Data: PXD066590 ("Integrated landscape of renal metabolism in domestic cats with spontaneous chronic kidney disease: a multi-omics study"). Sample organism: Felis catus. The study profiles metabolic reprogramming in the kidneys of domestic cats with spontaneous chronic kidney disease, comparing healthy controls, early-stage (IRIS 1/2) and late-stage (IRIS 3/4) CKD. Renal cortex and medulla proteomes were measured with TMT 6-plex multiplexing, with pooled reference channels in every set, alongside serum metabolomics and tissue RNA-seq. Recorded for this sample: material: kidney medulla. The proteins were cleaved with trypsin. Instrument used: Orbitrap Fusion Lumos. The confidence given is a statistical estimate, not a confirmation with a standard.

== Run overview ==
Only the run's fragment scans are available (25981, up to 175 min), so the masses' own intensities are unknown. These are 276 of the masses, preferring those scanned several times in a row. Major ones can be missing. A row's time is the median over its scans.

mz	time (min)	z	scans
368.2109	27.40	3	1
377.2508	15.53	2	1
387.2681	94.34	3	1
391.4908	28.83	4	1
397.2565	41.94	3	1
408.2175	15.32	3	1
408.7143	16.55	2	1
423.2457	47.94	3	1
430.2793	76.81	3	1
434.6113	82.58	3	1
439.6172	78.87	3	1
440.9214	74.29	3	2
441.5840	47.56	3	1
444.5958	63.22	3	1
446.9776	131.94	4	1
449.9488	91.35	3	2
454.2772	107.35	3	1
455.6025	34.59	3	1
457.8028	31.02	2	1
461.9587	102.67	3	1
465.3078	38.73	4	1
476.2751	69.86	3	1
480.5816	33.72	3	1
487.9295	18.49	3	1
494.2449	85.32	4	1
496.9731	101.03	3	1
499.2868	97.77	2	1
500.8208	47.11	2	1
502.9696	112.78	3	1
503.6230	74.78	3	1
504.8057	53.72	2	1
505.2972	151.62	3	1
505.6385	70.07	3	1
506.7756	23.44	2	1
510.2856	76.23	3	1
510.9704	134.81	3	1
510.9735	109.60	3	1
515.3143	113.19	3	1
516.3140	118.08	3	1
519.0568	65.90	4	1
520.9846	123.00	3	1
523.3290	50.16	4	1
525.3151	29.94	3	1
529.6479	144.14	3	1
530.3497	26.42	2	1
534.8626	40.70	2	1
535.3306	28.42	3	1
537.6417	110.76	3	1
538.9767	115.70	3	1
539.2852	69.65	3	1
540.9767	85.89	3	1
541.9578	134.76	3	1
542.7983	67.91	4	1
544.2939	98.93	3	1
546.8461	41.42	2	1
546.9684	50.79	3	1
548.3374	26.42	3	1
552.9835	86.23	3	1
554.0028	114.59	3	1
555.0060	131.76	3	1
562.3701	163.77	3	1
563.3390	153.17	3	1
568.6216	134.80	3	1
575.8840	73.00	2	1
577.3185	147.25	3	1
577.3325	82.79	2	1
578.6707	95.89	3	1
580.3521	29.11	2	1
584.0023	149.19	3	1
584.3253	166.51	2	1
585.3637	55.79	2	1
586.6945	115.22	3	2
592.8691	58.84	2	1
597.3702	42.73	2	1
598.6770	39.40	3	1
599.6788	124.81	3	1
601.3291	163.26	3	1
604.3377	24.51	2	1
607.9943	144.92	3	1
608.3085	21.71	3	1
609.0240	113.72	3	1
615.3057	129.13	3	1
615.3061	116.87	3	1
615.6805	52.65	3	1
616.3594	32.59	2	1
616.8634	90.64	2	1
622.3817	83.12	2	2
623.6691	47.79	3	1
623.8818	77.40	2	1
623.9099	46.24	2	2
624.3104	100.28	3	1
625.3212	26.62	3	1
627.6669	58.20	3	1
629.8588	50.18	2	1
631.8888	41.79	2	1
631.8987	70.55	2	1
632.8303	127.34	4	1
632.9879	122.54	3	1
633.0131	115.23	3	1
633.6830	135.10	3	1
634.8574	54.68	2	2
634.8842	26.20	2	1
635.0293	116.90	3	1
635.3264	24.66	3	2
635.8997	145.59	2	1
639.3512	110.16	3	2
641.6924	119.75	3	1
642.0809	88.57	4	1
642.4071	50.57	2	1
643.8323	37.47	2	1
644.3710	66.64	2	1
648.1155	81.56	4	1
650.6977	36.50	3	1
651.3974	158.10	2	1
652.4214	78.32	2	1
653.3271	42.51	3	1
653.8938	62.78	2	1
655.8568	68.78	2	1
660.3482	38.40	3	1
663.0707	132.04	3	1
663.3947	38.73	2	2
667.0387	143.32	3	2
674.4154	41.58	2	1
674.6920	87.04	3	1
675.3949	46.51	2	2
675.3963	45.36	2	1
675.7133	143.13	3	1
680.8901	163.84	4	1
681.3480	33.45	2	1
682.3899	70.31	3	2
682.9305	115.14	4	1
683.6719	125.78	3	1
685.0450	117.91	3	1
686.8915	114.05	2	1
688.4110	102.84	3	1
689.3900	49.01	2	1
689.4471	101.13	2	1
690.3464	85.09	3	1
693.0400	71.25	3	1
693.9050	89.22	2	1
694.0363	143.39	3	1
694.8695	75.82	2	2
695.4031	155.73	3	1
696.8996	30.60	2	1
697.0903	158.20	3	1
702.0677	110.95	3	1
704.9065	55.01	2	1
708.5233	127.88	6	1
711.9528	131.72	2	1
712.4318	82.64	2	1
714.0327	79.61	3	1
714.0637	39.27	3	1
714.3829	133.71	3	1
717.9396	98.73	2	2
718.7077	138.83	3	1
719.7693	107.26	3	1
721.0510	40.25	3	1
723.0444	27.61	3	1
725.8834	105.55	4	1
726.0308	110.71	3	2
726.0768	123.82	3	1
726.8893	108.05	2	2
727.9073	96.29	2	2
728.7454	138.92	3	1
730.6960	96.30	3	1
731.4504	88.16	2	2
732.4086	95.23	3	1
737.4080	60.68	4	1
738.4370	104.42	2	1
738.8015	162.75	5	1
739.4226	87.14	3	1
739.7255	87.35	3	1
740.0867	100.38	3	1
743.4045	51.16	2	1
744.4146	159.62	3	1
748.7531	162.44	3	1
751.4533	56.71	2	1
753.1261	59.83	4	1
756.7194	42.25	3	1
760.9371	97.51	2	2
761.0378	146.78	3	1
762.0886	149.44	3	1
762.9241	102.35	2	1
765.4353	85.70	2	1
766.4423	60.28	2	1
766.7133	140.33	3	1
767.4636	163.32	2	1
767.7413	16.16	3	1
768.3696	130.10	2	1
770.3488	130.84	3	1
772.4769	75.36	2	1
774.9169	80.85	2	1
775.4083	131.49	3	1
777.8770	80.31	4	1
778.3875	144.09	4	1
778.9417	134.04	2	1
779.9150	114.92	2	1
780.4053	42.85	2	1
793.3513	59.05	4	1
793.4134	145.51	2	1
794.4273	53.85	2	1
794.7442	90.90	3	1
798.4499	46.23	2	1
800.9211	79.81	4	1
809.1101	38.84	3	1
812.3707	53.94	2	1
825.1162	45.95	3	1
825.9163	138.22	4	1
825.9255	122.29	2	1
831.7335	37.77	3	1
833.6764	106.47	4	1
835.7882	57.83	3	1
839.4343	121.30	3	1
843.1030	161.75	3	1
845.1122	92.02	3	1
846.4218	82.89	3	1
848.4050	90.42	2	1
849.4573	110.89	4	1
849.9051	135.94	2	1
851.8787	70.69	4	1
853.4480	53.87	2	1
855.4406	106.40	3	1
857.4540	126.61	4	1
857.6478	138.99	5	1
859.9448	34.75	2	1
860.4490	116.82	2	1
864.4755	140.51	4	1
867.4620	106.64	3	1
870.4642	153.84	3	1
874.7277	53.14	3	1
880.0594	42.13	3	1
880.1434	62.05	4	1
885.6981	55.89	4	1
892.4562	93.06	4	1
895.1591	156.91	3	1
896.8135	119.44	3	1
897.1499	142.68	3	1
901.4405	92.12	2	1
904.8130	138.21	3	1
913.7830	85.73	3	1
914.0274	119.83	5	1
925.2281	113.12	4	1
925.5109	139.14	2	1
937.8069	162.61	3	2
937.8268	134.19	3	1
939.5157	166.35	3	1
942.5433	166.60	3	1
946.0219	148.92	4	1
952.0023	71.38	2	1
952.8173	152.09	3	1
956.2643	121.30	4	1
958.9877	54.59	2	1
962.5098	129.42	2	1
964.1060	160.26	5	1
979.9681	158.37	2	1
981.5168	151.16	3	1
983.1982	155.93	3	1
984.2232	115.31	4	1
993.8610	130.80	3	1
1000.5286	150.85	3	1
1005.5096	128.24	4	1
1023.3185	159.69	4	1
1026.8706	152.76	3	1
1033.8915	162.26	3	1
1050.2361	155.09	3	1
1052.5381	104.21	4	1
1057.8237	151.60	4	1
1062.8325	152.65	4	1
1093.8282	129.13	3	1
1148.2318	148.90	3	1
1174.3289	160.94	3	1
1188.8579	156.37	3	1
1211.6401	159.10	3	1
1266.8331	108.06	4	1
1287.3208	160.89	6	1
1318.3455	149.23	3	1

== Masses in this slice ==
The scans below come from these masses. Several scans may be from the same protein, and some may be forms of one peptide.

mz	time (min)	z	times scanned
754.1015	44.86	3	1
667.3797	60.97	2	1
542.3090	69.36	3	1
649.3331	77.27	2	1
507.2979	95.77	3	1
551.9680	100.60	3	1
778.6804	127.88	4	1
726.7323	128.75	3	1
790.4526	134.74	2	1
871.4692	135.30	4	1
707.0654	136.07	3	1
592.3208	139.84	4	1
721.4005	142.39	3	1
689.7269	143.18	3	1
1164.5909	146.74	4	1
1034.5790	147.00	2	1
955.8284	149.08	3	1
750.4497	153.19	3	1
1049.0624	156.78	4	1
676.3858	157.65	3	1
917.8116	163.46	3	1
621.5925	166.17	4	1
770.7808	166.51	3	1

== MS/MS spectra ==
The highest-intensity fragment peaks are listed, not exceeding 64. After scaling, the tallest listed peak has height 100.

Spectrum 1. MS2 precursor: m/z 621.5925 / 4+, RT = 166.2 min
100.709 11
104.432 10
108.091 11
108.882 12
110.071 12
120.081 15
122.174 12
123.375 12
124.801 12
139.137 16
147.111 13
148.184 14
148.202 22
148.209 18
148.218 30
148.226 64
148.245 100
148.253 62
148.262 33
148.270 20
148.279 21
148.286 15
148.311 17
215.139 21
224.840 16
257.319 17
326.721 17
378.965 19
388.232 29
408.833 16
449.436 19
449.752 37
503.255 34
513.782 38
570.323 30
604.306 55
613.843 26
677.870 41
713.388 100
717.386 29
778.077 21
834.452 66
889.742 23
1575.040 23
Best match: [TMT6plex]-AAELFHQLSQALEVLTDAAAR [confident, 99%]
Fragment assignments:
y4+ 388.232
y5+ 503.255
y6+ 604.306
y7+ 717.386
b6++ 449.752
b7++ 513.782
b8++ 570.323
b9++ 613.843
b10++ 677.870
b11++ 713.388
b13++ 834.452
int LT 215.139
imm(H) 110.071
imm(F) 120.081

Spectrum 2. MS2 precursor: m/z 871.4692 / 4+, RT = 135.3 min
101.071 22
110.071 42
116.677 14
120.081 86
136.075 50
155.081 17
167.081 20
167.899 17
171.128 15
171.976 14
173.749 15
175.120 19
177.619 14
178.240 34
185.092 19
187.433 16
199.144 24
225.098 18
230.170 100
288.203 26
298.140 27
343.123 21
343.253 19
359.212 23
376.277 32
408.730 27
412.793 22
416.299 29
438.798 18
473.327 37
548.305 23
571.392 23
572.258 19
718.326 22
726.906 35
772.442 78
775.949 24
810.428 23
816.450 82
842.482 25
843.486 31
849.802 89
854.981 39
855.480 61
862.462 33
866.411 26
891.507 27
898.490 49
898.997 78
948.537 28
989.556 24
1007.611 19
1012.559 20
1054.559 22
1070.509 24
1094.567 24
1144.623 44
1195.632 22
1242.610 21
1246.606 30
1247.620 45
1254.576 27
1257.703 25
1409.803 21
Best match: [TMT6plex]-ILC[Carbamidomethyl]EAPMESVVQVSGTVISRPPGQENPK[TMT6plex] selected as M+2 [tentative, 40%]; [TMT6plex]-ILC[Carbamidomethyl]EAPMESVVQVSGTVISRPPGQEN[Deamidated]PK[TMT6plex] selected as M+1 [doubtful, 35%]; [TMT6plex]-ILC[Carbamidomethyl]EAPMESVVQ[Deamidated]VSGTVISRPPGQENPK[TMT6plex] selected as M+1 [doubtful, 10%]; other [doubtful, 15%]
Fragment assignments (best match):
y1+ 376.277
y2+ 473.327
y8++ 548.305
y12++ 775.949
y14++ 854.981
y15++ 898.490
b1+ 343.253
b5+ 816.450
b9-H2O+ 1242.610
imm(Q) 101.071
cleaved tag 230.170
y14++ M+1 855.480
y15++ M+1 898.997

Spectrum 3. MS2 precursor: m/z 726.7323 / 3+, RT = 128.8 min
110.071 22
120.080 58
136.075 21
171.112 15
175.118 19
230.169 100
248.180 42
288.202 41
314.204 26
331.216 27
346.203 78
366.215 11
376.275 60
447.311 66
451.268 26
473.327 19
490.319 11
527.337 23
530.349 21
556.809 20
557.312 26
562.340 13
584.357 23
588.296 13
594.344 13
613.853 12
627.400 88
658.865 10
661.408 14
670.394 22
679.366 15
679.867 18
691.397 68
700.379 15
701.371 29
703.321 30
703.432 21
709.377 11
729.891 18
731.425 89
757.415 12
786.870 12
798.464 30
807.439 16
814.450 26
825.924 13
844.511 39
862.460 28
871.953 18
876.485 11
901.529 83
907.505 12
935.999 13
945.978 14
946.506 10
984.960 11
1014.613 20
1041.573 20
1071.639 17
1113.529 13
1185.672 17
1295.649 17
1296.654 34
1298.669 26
Best match: [TMT6plex]-TPVGFIGLGNMGNPM[Oxidation]AK[TMT6plex] [confident, 99%]
Fragment assignments:
y1+ 376.275
y2+ 447.311
y3+ 594.344
y4+ 691.397
y4++ 346.203
y6+ 862.460
b1+ 331.216
b3+ 527.337
b4+ 584.357
b5+ 731.425
b6+ 844.511
b7+ 901.529
b8+ 1014.613
b9+ 1071.639
b10+ 1185.672
y3-CH4SO+ 530.349
y4-CH4SO+ 627.400
y4-CH4SO++ 314.204
y6-CH4SO+ 798.464
a5+ 703.432
int IG 171.112
imm(F) 120.080
cleaved tag 230.169

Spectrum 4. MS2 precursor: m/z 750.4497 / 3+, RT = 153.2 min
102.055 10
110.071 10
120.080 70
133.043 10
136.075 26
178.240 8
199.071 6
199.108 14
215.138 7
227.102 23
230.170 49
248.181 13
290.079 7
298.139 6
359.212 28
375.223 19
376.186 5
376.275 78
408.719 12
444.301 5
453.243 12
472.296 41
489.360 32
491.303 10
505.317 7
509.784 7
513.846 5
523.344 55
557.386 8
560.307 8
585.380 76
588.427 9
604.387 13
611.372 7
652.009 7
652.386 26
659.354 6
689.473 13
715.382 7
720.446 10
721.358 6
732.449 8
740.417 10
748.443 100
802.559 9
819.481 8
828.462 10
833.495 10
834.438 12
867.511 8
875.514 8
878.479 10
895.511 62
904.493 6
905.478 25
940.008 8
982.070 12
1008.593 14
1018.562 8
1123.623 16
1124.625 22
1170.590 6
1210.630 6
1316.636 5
Best match: [TMT6plex]-ESSSTIALTSQILTVLK[TMT6plex] [confident, 99%]
Fragment assignments:
y1+ 376.275
y2+ 489.360
y3+ 588.427
y4+ 689.473
y5+ 802.559
b1+ 359.212
b5+ 721.358
b6+ 834.438
b7+ 905.478
b8+ 1018.562
y7-NH3++ 513.846
imm(E) 102.055
cleaved tag 230.170

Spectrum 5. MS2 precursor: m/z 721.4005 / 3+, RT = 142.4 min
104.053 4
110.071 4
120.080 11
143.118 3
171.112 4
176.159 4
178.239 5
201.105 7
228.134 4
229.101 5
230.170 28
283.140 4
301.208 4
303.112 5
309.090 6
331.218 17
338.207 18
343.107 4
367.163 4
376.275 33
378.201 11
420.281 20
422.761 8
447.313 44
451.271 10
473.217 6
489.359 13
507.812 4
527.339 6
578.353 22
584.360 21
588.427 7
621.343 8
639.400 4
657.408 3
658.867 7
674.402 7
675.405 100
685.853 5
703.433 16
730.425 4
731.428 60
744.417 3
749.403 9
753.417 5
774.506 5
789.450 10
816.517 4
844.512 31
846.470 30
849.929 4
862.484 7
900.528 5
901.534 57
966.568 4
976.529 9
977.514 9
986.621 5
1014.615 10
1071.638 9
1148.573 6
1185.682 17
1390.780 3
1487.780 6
Compared with scan 3, this peptide measures about 16.00 Da lighter. The peaks in common include that scan's b5+, b6+, b7+, b8+, b9+, b10+, y1+ and y2+. Shifted by that mass, divided by the ion's charge: scan 3's y3+ to 578.353, y4+ to 675.405, y4++ to 338.207, y6+ to 846.470.
Best match: [TMT6plex]-TPVGFIGLGNMGNPMAK[TMT6plex] [confident, 99%]
Fragment assignments:
y1+ 376.275
y2+ 447.313
y3+ 578.353
y4+ 675.405
y4++ 338.207
y5+ 789.450
y6+ 846.470
y7+ 977.514
y9+ 1148.573
b1+ 331.218
b3+ 527.339
b4+ 584.360
b5+ 731.428
b6+ 844.512
b7+ 901.534
b8+ 1014.615
b9+ 1071.638
b10+ 1185.682
b13+ 1487.780
a5+ 703.433
a6+ 816.517
a8+ 986.621
int IG-CO 143.118
int IG 171.112
int PM-CO 201.105
int GLG 228.134
int PM 229.101
int GNM 303.112
imm(M) 104.053
imm(F) 120.080
cleaved tag 230.170

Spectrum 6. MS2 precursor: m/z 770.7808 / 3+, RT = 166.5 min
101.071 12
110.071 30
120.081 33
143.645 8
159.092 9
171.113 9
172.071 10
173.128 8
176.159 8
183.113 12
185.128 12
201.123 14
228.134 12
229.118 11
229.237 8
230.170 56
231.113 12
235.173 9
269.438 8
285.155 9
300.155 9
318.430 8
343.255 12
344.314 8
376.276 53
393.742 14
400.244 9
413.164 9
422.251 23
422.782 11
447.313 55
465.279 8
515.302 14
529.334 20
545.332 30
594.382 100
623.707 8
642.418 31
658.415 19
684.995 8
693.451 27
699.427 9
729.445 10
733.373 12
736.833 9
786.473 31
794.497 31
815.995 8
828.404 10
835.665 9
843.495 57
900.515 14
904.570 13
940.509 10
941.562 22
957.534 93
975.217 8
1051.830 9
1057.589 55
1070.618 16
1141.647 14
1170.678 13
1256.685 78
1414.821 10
Best match: [TMT6plex]-IWISNGGLADIFTVFAK[TMT6plex] [confident, 99%]
Fragment assignments:
y1+ 376.276
y2+ 447.313
y3+ 594.382
y4+ 693.451
y5+ 794.497
y6+ 941.562
b1+ 343.255
b2+ 529.334
b3+ 642.418
b4+ 729.445
b5+ 843.495
b6+ 900.515
b7+ 957.534
b8+ 1070.618
b9+ 1141.647
b10+ 1256.685
b7-NH3+ 940.509
int GL 171.113
int NG 172.071
int IS-CO 173.128
int IS-H2O 183.113
int LA 185.128
int IS 201.123
int GGL 228.134
int DI 229.118
int LAD 300.155
imm(F) 120.081
imm(W) 159.092
cleaved tag 230.170

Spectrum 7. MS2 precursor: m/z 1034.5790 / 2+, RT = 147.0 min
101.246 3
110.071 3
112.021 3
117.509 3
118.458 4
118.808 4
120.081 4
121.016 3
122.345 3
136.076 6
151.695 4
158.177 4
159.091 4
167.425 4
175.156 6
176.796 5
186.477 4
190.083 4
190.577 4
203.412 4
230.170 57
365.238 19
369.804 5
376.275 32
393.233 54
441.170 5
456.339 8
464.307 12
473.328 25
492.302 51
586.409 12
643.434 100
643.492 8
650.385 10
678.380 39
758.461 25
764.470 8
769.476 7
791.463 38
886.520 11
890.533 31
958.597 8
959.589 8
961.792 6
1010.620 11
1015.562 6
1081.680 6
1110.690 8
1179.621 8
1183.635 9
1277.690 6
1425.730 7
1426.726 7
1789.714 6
Best match: [TMT6plex]-YVWLVYEQN[Deamidated]GPLK[TMT6plex] [confident, 98%]
Fragment assignments:
y1+ 376.275
y3+ 586.409
y4+ 643.434
y5+ 758.461
y6+ 886.520
y7+ 1015.562
y9+ 1277.690
b1+ 393.233
b2+ 492.302
b3+ 678.380
b4+ 791.463
b5+ 890.533
b9+ 1425.730
a1+ 365.238
a2+ 464.307
a3+ 650.385
imm(Y) 136.076
imm(W) 159.091
cleaved tag 230.170
b9+ M+1 1426.726

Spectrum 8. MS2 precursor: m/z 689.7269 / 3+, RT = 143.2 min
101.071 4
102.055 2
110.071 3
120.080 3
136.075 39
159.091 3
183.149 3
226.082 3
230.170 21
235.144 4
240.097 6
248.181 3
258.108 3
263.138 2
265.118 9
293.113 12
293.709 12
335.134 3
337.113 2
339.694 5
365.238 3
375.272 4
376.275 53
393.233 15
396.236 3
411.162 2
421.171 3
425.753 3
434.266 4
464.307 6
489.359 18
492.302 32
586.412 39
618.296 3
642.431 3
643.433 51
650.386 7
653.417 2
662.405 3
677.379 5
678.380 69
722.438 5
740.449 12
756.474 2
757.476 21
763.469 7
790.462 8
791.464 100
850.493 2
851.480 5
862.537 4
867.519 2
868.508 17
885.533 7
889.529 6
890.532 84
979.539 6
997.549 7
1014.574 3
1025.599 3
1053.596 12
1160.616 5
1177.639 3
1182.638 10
Against scan 7, the neutral mass is about 0.98 Da lighter. Shared peaks include that scan's b1+, b2+, b3+, b4+, b5+, y1+, y3+ and y4+. Moved by the same mass: scan 7's y5+ to 757.476, y6+ to 885.533, y7+ to 1014.574.
Best match: [TMT6plex]-YVWLVYEQNGPLK[TMT6plex] [confident, 99%]
Fragment assignments:
y1+ 376.275
y2+ 489.359
y3+ 586.412
y3++ 293.709
y4+ 643.433
y5+ 757.476
y6+ 885.533
y7+ 1014.574
y8+ 1177.639
b1+ 393.233
b2+ 492.302
b3+ 678.380
b4+ 791.464
b5+ 890.532
b6+ 1053.596
b7+ 1182.638
y5-NH3+ 740.449
y6-NH3+ 868.508
y7-NH3+ 997.549
y8-NH3+ 1160.616
a1+ 365.238
a2+ 464.307
a3+ 650.386
a4+ 763.469
a5+ 862.537
a6+ 1025.599
int VY-CO 235.144
int EQ-H2O 240.097
int EQ 258.108
int VY 263.138
int YE-CO 265.118
int YE 293.113
int YEQ 421.171
imm(Q) 101.071
imm(E) 102.055
imm(Y) 136.075
imm(W) 159.091
cleaved tag 230.170

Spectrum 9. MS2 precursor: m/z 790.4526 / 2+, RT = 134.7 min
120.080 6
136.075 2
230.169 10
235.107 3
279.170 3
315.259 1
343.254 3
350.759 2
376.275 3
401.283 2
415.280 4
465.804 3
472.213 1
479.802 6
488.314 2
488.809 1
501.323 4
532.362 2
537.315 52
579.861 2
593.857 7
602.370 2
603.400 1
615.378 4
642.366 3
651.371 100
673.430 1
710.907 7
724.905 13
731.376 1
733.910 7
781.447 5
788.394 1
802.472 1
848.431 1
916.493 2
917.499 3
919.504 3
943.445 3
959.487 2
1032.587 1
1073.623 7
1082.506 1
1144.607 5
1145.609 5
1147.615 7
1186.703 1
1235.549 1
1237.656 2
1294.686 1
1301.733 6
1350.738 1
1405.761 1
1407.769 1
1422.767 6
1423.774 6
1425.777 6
Best match: [TMT6plex]-LK[TMT6plex]EEDLDFL [confident, 99%]
Fragment assignments:
y2+ 279.170
y8+ 1237.656
b1+ 343.254
b4++ 479.802
b5+ 1073.623
b5++ 537.315
b6+ 1186.703
b6++ 593.857
b7+ 1301.733
b7++ 651.371
b8++ 724.905
b7-H2O++ 642.366
a1+ 315.259
precursor-H2O++ 781.447
int K[TMT6plex]EED 731.376
imm(F) 120.080
cleaved tag 230.169

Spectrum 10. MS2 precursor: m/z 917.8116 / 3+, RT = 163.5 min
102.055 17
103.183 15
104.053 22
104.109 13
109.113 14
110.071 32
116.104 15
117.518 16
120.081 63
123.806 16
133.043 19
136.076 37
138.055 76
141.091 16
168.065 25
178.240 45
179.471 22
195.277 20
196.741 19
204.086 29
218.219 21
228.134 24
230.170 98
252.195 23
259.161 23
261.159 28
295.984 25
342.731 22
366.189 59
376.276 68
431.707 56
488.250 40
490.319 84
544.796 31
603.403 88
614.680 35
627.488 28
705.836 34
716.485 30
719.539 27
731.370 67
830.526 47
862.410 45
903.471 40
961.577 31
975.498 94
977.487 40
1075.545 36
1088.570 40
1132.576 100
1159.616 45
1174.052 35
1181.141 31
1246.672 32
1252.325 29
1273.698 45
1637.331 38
Best match: [TMT6plex]-IC[Carbamidomethyl]NNMLLAISM[Oxidation]IGTAEAMNLGIR [fairly confident, 90%]
Fragment assignments:
y8+ 903.471
y11+ 1132.576
b4+ 731.370
b5+ 862.410
b6+ 975.498
b7+ 1088.570
b8+ 1159.616
imm(E) 102.055
imm(M) 104.053
imm(C(cam)) 133.043
cleaved tag 230.170

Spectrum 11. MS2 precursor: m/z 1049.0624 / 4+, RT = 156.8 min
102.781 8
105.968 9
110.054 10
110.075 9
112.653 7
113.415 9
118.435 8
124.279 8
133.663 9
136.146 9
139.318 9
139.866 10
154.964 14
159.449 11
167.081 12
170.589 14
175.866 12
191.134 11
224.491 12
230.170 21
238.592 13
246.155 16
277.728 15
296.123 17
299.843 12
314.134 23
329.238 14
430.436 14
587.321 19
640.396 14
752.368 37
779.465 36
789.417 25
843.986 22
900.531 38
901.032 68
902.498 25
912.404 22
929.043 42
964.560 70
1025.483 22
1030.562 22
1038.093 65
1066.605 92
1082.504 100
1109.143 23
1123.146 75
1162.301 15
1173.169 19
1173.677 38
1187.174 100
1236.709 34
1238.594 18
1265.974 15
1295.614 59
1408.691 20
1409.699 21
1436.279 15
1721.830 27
Best match: [TMT6plex]-VEETTIQGLK[TMT6plex]ELGAFGLQVPSELGGVGLC[Carbamidomethyl]NTQYAR [confident, 99%]
Fragment assignments:
y2+ 246.155
y6+ 752.368
y7+ 912.404
y8+ 1025.483
y9+ 1082.504
y11+ 1238.594
y12+ 1295.614
y13+ 1408.691
y16+ 1721.830
b1+ 329.238
b3+ 587.321
b5+ 789.417
b6+ 902.498
b7+ 1030.562
b10++ 779.465
b11++ 843.986
b12++ 900.531
b13++ 929.043
b14++ 964.560
b15++ 1038.093
b16++ 1066.605
b17++ 1123.146
b18++ 1187.174
b19++ 1236.709
int PSE-H2O 296.123
int PSE 314.134
cleaved tag 230.170
b12++ M+1 901.032
y13+ M+1 1409.699

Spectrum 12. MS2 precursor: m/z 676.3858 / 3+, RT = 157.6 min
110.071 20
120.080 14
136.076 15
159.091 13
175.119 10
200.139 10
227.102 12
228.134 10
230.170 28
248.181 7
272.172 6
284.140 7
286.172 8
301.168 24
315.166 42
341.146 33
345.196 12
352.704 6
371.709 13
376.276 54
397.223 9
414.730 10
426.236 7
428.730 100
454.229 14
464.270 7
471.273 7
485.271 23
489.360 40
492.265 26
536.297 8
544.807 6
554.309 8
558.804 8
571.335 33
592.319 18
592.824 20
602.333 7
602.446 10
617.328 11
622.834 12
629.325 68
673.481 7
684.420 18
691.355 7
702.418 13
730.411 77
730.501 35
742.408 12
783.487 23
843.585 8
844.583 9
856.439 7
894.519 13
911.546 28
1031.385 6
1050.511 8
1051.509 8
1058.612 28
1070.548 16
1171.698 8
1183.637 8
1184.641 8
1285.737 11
Best match: [TMT6plex]-DFHINLFQVLPWLR [confident, 99%]
Fragment assignments:
y1+ 175.119
y4+ 571.335
y4++ 286.172
y5+ 684.420
y6+ 783.487
y7+ 911.546
y8+ 1058.612
y9+ 1171.698
y10+ 1285.737
b1+ 345.196
b2+ 492.265
b3+ 629.325
b3++ 315.166
b4+ 742.408
b4++ 371.709
b5++ 428.730
b6++ 485.271
b7++ 558.804
b8++ 622.834
y4-NH3+ 554.309
y7-NH3+ 894.519
a2+ 464.270
int IN-CO 200.139
int IN 228.134
int PW 284.140
int LPW 397.223
imm(H) 110.071
imm(F) 120.080
imm(W) 159.091
cleaved tag 230.170

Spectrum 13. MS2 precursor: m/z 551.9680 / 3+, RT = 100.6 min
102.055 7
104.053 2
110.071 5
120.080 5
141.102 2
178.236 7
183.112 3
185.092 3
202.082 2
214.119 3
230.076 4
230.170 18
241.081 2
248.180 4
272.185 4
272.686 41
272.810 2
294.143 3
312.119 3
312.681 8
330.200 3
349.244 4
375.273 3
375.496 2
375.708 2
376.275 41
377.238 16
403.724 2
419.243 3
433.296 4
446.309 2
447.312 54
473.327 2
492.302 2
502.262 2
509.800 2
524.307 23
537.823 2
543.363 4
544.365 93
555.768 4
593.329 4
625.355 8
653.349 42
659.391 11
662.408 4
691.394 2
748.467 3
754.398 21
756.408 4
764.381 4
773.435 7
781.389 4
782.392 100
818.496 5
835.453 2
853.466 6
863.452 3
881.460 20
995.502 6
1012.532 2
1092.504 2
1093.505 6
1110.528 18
Best match: [TMT6plex]-FFEEVNDPAK[TMT6plex] [confident, 99%]
Fragment assignments:
y1+ 376.275
y2+ 447.312
y3+ 544.365
y3++ 272.686
y4+ 659.391
y4++ 330.200
y5+ 773.435
b1+ 377.238
b2+ 524.307
b3+ 653.349
b4+ 782.392
b5+ 881.460
b6+ 995.502
b7+ 1110.528
y5-NH3+ 756.408
b4-H2O+ 764.381
b5-H2O+ 863.452
b7-NH3+ 1093.505
a1+ 349.244
a3+ 625.355
a4+ 754.398
a5+ 853.466
int ND-CO 202.082
int VN 214.119
int ND 230.076
imm(E) 102.055
imm(F) 120.080
cleaved tag 230.170

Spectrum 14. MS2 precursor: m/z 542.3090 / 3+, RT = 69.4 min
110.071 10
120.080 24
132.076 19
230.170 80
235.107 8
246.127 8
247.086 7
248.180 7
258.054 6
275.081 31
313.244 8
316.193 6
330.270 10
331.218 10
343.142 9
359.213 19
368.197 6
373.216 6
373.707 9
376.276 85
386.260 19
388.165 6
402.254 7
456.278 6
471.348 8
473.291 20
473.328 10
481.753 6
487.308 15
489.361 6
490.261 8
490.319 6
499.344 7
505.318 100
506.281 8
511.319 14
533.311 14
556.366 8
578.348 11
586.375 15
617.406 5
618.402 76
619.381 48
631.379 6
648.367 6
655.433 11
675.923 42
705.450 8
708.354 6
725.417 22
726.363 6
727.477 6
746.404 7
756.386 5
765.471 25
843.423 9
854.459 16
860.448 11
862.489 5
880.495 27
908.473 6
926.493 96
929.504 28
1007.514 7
Best match: NC[Carbamidomethyl]LK[TMT6plex]DFIEK[TMT6plex] [confident, 99%]
Fragment assignments:
y1+ 376.276
y2+ 505.318
y3+ 618.402
y4+ 765.471
y5+ 880.495
y6++ 619.381
y7++ 675.923
b2+ 275.081
b3+ 388.165
b4++ 373.216
b5+ 860.448
b6+ 1007.514
y2-H2O+ 487.308
y5-H2O+ 862.489
b2-NH3+ 258.054
b5-NH3+ 843.423
a2+ 247.086
int LK[TMT6plex] 471.348
int K[TMT6plex]D 473.291
int LK[TMT6plex]D 586.375
int C[Carbamidomethyl]LK[TMT6plex] 631.379
int C[Carbamidomethyl]LK[TMT6plex]D 746.404
imm(F) 120.080
cleaved tag 230.170

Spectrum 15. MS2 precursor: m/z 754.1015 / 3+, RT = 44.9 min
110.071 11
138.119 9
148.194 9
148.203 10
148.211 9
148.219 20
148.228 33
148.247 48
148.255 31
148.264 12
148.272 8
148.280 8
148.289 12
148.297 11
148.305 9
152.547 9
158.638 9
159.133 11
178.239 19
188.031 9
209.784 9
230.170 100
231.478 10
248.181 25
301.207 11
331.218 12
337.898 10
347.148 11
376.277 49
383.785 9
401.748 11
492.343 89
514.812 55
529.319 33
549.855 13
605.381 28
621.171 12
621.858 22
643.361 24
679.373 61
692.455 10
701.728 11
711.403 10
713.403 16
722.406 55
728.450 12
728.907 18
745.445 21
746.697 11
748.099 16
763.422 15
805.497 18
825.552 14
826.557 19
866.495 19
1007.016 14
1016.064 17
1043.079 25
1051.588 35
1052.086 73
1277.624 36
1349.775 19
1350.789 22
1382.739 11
Best match: [TMT6plex]-AIDNINYEDHK[TMT6plex]LK[TMT6plex] [confident, 99%]
Fragment assignments:
y1+ 376.277
y4++ 492.343
y5++ 549.855
y10++ 866.495
b1+ 301.207
b3+ 529.319
b4+ 643.361
b9+ 1277.624
precursor-H2O+++ 748.099
imm(H) 110.071
cleaved tag 230.170

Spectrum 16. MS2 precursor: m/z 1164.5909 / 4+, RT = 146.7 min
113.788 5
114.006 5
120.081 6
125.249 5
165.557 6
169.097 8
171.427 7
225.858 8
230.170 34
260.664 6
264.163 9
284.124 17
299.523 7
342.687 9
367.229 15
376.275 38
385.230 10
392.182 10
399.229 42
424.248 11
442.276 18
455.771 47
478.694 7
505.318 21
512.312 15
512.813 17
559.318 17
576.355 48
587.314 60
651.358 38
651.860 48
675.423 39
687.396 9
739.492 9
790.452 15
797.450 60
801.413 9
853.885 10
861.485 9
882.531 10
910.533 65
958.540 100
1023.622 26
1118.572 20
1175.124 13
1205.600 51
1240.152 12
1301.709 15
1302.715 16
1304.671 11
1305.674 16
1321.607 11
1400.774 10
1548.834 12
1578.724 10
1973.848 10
Best match: [TMT6plex]-HGYPLIIYDVFPDAC[Carbamidomethyl]K[TMT6plex]EFQDAGEQVVSC[Carbamidomethyl]PADVAEK[TMT6plex] [confident, 99%]
Fragment assignments:
y1+ 376.275
y2+ 505.318
y3+ 576.355
y4+ 675.423
y5+ 790.452
y6+ 861.485
y7+ 958.540
y8+ 1118.572
y9+ 1205.600
y10+ 1304.671
b1+ 367.229
b2+ 424.248
b3+ 587.314
b4++ 342.687
b5+ 797.450
b5++ 399.229
b6+ 910.533
b6++ 455.771
b7+ 1023.622
b7++ 512.312
b9+ 1301.709
b9++ 651.358
b10+ 1400.774
a3+ 559.318
int PA 169.097
int PDA 284.124
int IYD 392.182
int PDAC[Carbamidomethyl]K[TMT6plex] 801.413
imm(F) 120.081
cleaved tag 230.170
b7++ M+1 512.813
b9++ M+1 651.860
b9+ M+1 1302.715
y10+ M+1 1305.674

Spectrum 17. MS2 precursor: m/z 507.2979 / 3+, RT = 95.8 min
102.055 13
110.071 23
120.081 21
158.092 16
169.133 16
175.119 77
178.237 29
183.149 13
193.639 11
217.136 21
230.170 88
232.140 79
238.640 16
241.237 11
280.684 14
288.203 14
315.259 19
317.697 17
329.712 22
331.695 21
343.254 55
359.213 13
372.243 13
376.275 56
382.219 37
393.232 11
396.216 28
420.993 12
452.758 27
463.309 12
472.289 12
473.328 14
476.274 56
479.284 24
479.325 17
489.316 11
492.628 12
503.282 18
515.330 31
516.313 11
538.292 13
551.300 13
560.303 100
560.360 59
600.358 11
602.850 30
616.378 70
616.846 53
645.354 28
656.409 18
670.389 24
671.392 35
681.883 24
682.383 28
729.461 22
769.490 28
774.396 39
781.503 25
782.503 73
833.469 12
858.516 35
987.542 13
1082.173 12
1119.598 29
Best match: [TMT6plex]-RFEELTNLIR [confident, 99%]
Fragment assignments:
y1+ 175.119
y2+ 288.203
y4+ 515.330
y5+ 616.378
y6+ 729.461
y8+ 987.542
b1++ 193.639
b3++ 331.695
b4++ 396.216
b5++ 452.758
b6++ 503.282
b7+ 1119.598
b7++ 560.303
b8++ 616.846
y1-NH3+ 158.092
b2-NH3+ 516.313
b3-NH3+ 645.354
b4-NH3+ 774.396
b7-H2O++ 551.300
imm(E) 102.055
imm(F) 120.081
cleaved tag 230.170

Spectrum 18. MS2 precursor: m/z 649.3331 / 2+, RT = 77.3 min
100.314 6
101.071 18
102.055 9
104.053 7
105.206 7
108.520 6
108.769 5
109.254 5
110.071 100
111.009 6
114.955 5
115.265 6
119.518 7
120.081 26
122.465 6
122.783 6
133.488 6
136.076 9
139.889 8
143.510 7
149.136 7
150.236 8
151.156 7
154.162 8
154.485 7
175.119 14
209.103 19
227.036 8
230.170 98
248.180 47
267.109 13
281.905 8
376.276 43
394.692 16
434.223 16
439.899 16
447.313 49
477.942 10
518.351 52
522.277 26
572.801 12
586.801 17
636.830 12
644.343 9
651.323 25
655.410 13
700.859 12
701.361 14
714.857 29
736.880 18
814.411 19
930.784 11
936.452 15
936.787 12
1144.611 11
Best match: unidentified

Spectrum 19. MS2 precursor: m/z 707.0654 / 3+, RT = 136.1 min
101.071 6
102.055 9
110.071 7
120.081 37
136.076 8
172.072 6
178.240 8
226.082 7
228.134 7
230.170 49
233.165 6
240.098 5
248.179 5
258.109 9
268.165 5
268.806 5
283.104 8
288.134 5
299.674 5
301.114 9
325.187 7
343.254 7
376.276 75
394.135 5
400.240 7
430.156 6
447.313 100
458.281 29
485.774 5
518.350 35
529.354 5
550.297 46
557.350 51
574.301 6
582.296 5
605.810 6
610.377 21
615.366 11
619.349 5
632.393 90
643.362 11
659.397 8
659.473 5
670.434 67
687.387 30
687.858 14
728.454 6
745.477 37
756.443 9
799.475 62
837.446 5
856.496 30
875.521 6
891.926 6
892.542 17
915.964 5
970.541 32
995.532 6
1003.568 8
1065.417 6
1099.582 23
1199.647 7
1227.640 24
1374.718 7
Best match: [TMT6plex]-IDVLEGNEQFINAAK[TMT6plex] [confident, 99%]
Fragment assignments:
y1+ 376.276
y2+ 447.313
y3+ 518.350
y4+ 632.393
y5+ 745.477
y6+ 892.542
b1+ 343.254
b2+ 458.281
b3+ 557.350
b4+ 670.434
b5+ 799.475
b6+ 856.496
b7+ 970.541
b8+ 1099.582
b9+ 1227.640
b10+ 1374.718
y4-NH3+ 615.366
y5-NH3+ 728.454
y6-NH3+ 875.521
y7-NH3+ 1003.568
a3+ 529.354
a9+ 1199.647
int GN 172.072
int IN 228.134
int EQ-H2O 240.098
int EQ 258.109
int EGN-H2O 283.104
int EGN 301.114
int EGNE 430.156
imm(Q) 101.071
imm(E) 102.055
imm(F) 120.081
cleaved tag 230.170

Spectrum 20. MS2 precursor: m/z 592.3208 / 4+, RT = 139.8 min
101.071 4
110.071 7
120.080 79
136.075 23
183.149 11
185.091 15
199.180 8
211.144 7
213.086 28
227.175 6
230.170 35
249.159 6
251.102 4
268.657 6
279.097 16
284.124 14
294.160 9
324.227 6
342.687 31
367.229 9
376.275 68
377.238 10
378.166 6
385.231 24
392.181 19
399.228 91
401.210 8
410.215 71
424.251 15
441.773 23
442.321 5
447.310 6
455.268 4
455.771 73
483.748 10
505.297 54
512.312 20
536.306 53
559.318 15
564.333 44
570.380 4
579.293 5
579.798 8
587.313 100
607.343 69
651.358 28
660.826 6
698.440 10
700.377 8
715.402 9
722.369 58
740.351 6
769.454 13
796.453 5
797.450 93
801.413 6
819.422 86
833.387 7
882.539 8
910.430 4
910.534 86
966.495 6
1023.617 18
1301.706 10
Compared with scan 16, this peptide measures about 2289.08 Da lighter. Recurring here: that scan's b5++, b6+, b6++, b7+, b7++, b9+, b9++ and y1+.
Best match: [TMT6plex]-HGYPLIIYDVFPDAC[Carbamidomethyl]K[TMT6plex] [confident, 99%]
Fragment assignments:
y1+ 376.275
y2+ 536.306
y2++ 268.657
y3+ 607.343
y4+ 722.369
y5+ 819.422
y5++ 410.215
y6+ 966.495
y6++ 483.748
b1+ 367.229
b2+ 424.251
b3+ 587.313
b3++ 294.160
b4++ 342.687
b5+ 797.450
b5++ 399.228
b6+ 910.534
b6++ 455.771
b7+ 1023.617
b7++ 512.312
b9+ 1301.706
b9++ 651.358
y5-H2O+ 801.413
y5-H2O++ 401.210
a3+ 559.318
a5+ 769.454
a6+ 882.539
int PL-CO 183.149
int PD-CO 185.091
int LI-CO 199.180
int PL 211.144
int PD 213.086
int LI 227.175
int YD-CO 251.102
int YD 279.097
int PDA 284.124
int PLI 324.227
int YDV 378.166
int IYD 392.181
int PLIIYD 715.402
imm(H) 110.071
imm(F) 120.080
imm(Y) 136.075
cleaved tag 230.170

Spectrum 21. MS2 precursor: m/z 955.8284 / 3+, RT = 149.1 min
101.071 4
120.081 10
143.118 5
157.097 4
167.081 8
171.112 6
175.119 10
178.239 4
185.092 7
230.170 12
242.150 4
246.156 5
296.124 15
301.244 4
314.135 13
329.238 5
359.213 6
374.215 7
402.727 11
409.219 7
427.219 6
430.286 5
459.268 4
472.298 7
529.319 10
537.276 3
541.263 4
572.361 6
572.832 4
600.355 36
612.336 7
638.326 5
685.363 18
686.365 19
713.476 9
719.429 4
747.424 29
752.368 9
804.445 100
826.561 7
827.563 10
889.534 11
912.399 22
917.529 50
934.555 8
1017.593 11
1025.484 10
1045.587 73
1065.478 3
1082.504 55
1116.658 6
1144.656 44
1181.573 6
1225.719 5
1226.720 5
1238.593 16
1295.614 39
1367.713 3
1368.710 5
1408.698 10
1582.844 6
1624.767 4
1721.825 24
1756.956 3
Against scan 11, this peptide measures about 1327.76 Da lighter. Recurring here: that scan's y6+, y7+, y8+, y9+, y11+, y12+, y13+ and y16+.
Best match: [TMT6plex]-ELGAFGLQVPSELGGVGLC[Carbamidomethyl]NTQYAR [confident, 99%]
Fragment assignments:
y1+ 175.119
y2+ 246.156
y3+ 409.219
y4+ 537.276
y5+ 638.326
y6+ 752.368
y7+ 912.399
y8+ 1025.484
y9+ 1082.504
y10+ 1181.573
y11+ 1238.593
y12+ 1295.614
y13+ 1408.698
y15+ 1624.767
y16+ 1721.825
b1+ 359.213
b2+ 472.298
b3+ 529.319
b4+ 600.355
b5+ 747.424
b6+ 804.445
b7+ 917.529
b8+ 1045.587
b9+ 1144.656
y9-NH3+ 1065.478
a4+ 572.361
a5+ 719.429
a7+ 889.534
a8+ 1017.593
a9+ 1116.658
int LG-CO 143.118
int GV 157.097
int PS-H2O 167.081
int LG 171.112
int PS 185.092
int LQ 242.150
int PSE-H2O 296.124
int PSE 314.135
int PSEL 427.219
int PSELGG 541.263
imm(Q) 101.071
imm(F) 120.081
cleaved tag 230.170

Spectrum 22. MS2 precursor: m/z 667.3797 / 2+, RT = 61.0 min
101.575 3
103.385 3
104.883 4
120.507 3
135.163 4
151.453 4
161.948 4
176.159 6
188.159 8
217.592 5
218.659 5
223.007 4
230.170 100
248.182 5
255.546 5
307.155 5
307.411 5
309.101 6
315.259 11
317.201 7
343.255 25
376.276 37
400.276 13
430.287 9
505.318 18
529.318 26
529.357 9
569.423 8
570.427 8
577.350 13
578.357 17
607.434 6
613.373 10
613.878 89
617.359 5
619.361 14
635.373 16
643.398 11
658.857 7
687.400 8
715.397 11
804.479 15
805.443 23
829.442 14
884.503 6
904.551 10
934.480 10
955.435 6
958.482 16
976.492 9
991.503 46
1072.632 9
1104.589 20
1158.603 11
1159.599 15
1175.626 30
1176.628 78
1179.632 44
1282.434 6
Best match: [TMT6plex]-LGEWNEK[TMT6plex] [confident, 99%]
Fragment assignments:
y1+ 376.276
y2+ 505.318
y3+ 619.361
y4+ 805.443
y5+ 934.480
y6+ 991.503
b1+ 343.255
b2+ 400.276
b3+ 529.318
b4+ 715.397
b5+ 829.442
b6+ 958.482
a1+ 315.259
a4+ 687.400
cleaved tag 230.170

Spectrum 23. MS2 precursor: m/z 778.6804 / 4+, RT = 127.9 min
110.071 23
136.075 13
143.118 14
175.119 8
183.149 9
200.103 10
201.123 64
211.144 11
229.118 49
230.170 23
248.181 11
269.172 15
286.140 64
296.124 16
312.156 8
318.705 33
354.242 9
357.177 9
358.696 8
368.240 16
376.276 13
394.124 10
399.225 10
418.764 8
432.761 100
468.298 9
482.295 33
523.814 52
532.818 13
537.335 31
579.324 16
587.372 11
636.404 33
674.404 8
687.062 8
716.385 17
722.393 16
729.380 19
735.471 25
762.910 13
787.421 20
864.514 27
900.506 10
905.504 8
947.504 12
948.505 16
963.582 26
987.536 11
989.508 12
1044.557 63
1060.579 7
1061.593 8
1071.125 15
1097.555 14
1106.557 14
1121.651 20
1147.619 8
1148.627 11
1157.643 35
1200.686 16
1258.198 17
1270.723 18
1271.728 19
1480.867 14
Best match: DLGLAQDSATNTK[TMT6plex]SPILLGSLAHQIYR [confident, 99%]
Fragment assignments:
y1+ 175.119
y4+ 579.324
y5+ 716.385
y5++ 358.696
y6+ 787.421
y7+ 900.506
y8+ 987.536
y9+ 1044.557
y10+ 1157.643
y11+ 1270.723
y13+ 1480.867
b2+ 229.118
b3+ 286.140
b4+ 399.225
b23-H2O++ 1258.198
a2+ 201.123
int TNTK[TMT6plex] 674.404
imm(H) 110.071
imm(Y) 136.075
cleaved tag 230.170
y11+ M+1 1271.728

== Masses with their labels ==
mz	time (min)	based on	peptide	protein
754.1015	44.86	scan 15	[TMT6plex]-AIDNINYEDHK[TMT6plex]LK[TMT6plex]	CFB
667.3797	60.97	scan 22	[TMT6plex]-LGEWNEK[TMT6plex]	TPD52L2
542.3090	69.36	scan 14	NC[Carbamidomethyl]LK[TMT6plex]DFIEK[TMT6plex]	CFB
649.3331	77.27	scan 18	unlabelled	-
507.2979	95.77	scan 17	[TMT6plex]-RFEELTNLIR	Eukaryotic translation initiation factor 3 subunit C (A0ABI7ZZD1)
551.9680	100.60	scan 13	[TMT6plex]-FFEEVNDPAK[TMT6plex]	ACADVL
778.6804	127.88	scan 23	DLGLAQDSATNTK[TMT6plex]SPILLGSLAHQIYR	HIBADH
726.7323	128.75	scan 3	[TMT6plex]-TPVGFIGLGNMGNPM[Oxidation]AK[TMT6plex]	HIBADH
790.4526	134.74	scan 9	[TMT6plex]-LK[TMT6plex]EEDLDFL	CFB
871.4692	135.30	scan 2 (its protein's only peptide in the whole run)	[TMT6plex]-ILC[Carbamidomethyl]EAPMESVVQVSGTVISRPPGQENPK[TMT6plex] selected as M+2 (uncertain)	DARS2 (rests on one peptide)
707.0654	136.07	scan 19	[TMT6plex]-IDVLEGNEQFINAAK[TMT6plex]	Trypsin (P00761) of Sus scrofa, a contaminant
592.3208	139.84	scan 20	[TMT6plex]-HGYPLIIYDVFPDAC[Carbamidomethyl]K[TMT6plex]	HIBADH
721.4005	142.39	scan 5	[TMT6plex]-TPVGFIGLGNMGNPMAK[TMT6plex]	HIBADH
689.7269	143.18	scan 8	[TMT6plex]-YVWLVYEQNGPLK[TMT6plex]	PEBP1
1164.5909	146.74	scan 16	[TMT6plex]-HGYPLIIYDVFPDAC[Carbamidomethyl]K[TMT6plex]EFQDAGEQVVSC[Carbamidomethyl]PADVAEK[TMT6plex]	HIBADH
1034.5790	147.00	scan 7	[TMT6plex]-YVWLVYEQN[Deamidated]GPLK[TMT6plex]	PEBP1
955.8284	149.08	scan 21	[TMT6plex]-ELGAFGLQVPSELGGVGLC[Carbamidomethyl]NTQYAR	ACADVL
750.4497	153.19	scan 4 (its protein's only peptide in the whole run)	[TMT6plex]-ESSSTIALTSQILTVLK[TMT6plex]	DFFA (rests on one peptide)
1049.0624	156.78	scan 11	[TMT6plex]-VEETTIQGLK[TMT6plex]ELGAFGLQVPSELGGVGLC[Carbamidomethyl]NTQYAR	ACADVL
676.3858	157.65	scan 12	[TMT6plex]-DFHINLFQVLPWLR	CFB
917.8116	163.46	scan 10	[TMT6plex]-IC[Carbamidomethyl]NNMLLAISM[Oxidation]IGTAEAMNLGIR	HIBADH
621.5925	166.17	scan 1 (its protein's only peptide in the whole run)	[TMT6plex]-AAELFHQLSQALEVLTDAAAR	DNAJC17 (rests on one peptide)
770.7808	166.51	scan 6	[TMT6plex]-IWISNGGLADIFTVFAK[TMT6plex]	ACADVL

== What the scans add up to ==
- Scans 3, 5, 10, 16, 20 and 23: 5 peptides of 3-hydroxyisobutyrate dehydrogenase (HIBADH, A0ABI7XB76). These scans cover residues 40-56, 61-95, 210-232 and 285-311 of its 336 residues.
- Scans 6, 11, 13 and 21: 4 peptides of Very long-chain specific acyl-CoA dehydrogenase, mitochondrial (ACADVL, A0ABI7XMS7). These scans cover residues 112-121, 128-162 and 248-264 of its 655 residues.
- Scans 9, 12, 14 and 15: 4 peptides of Complement factor B (CFB, A0ABI7YSR0). These scans cover residues 291-299, 338-350, 743-756 and 759-767 of its 767 residues.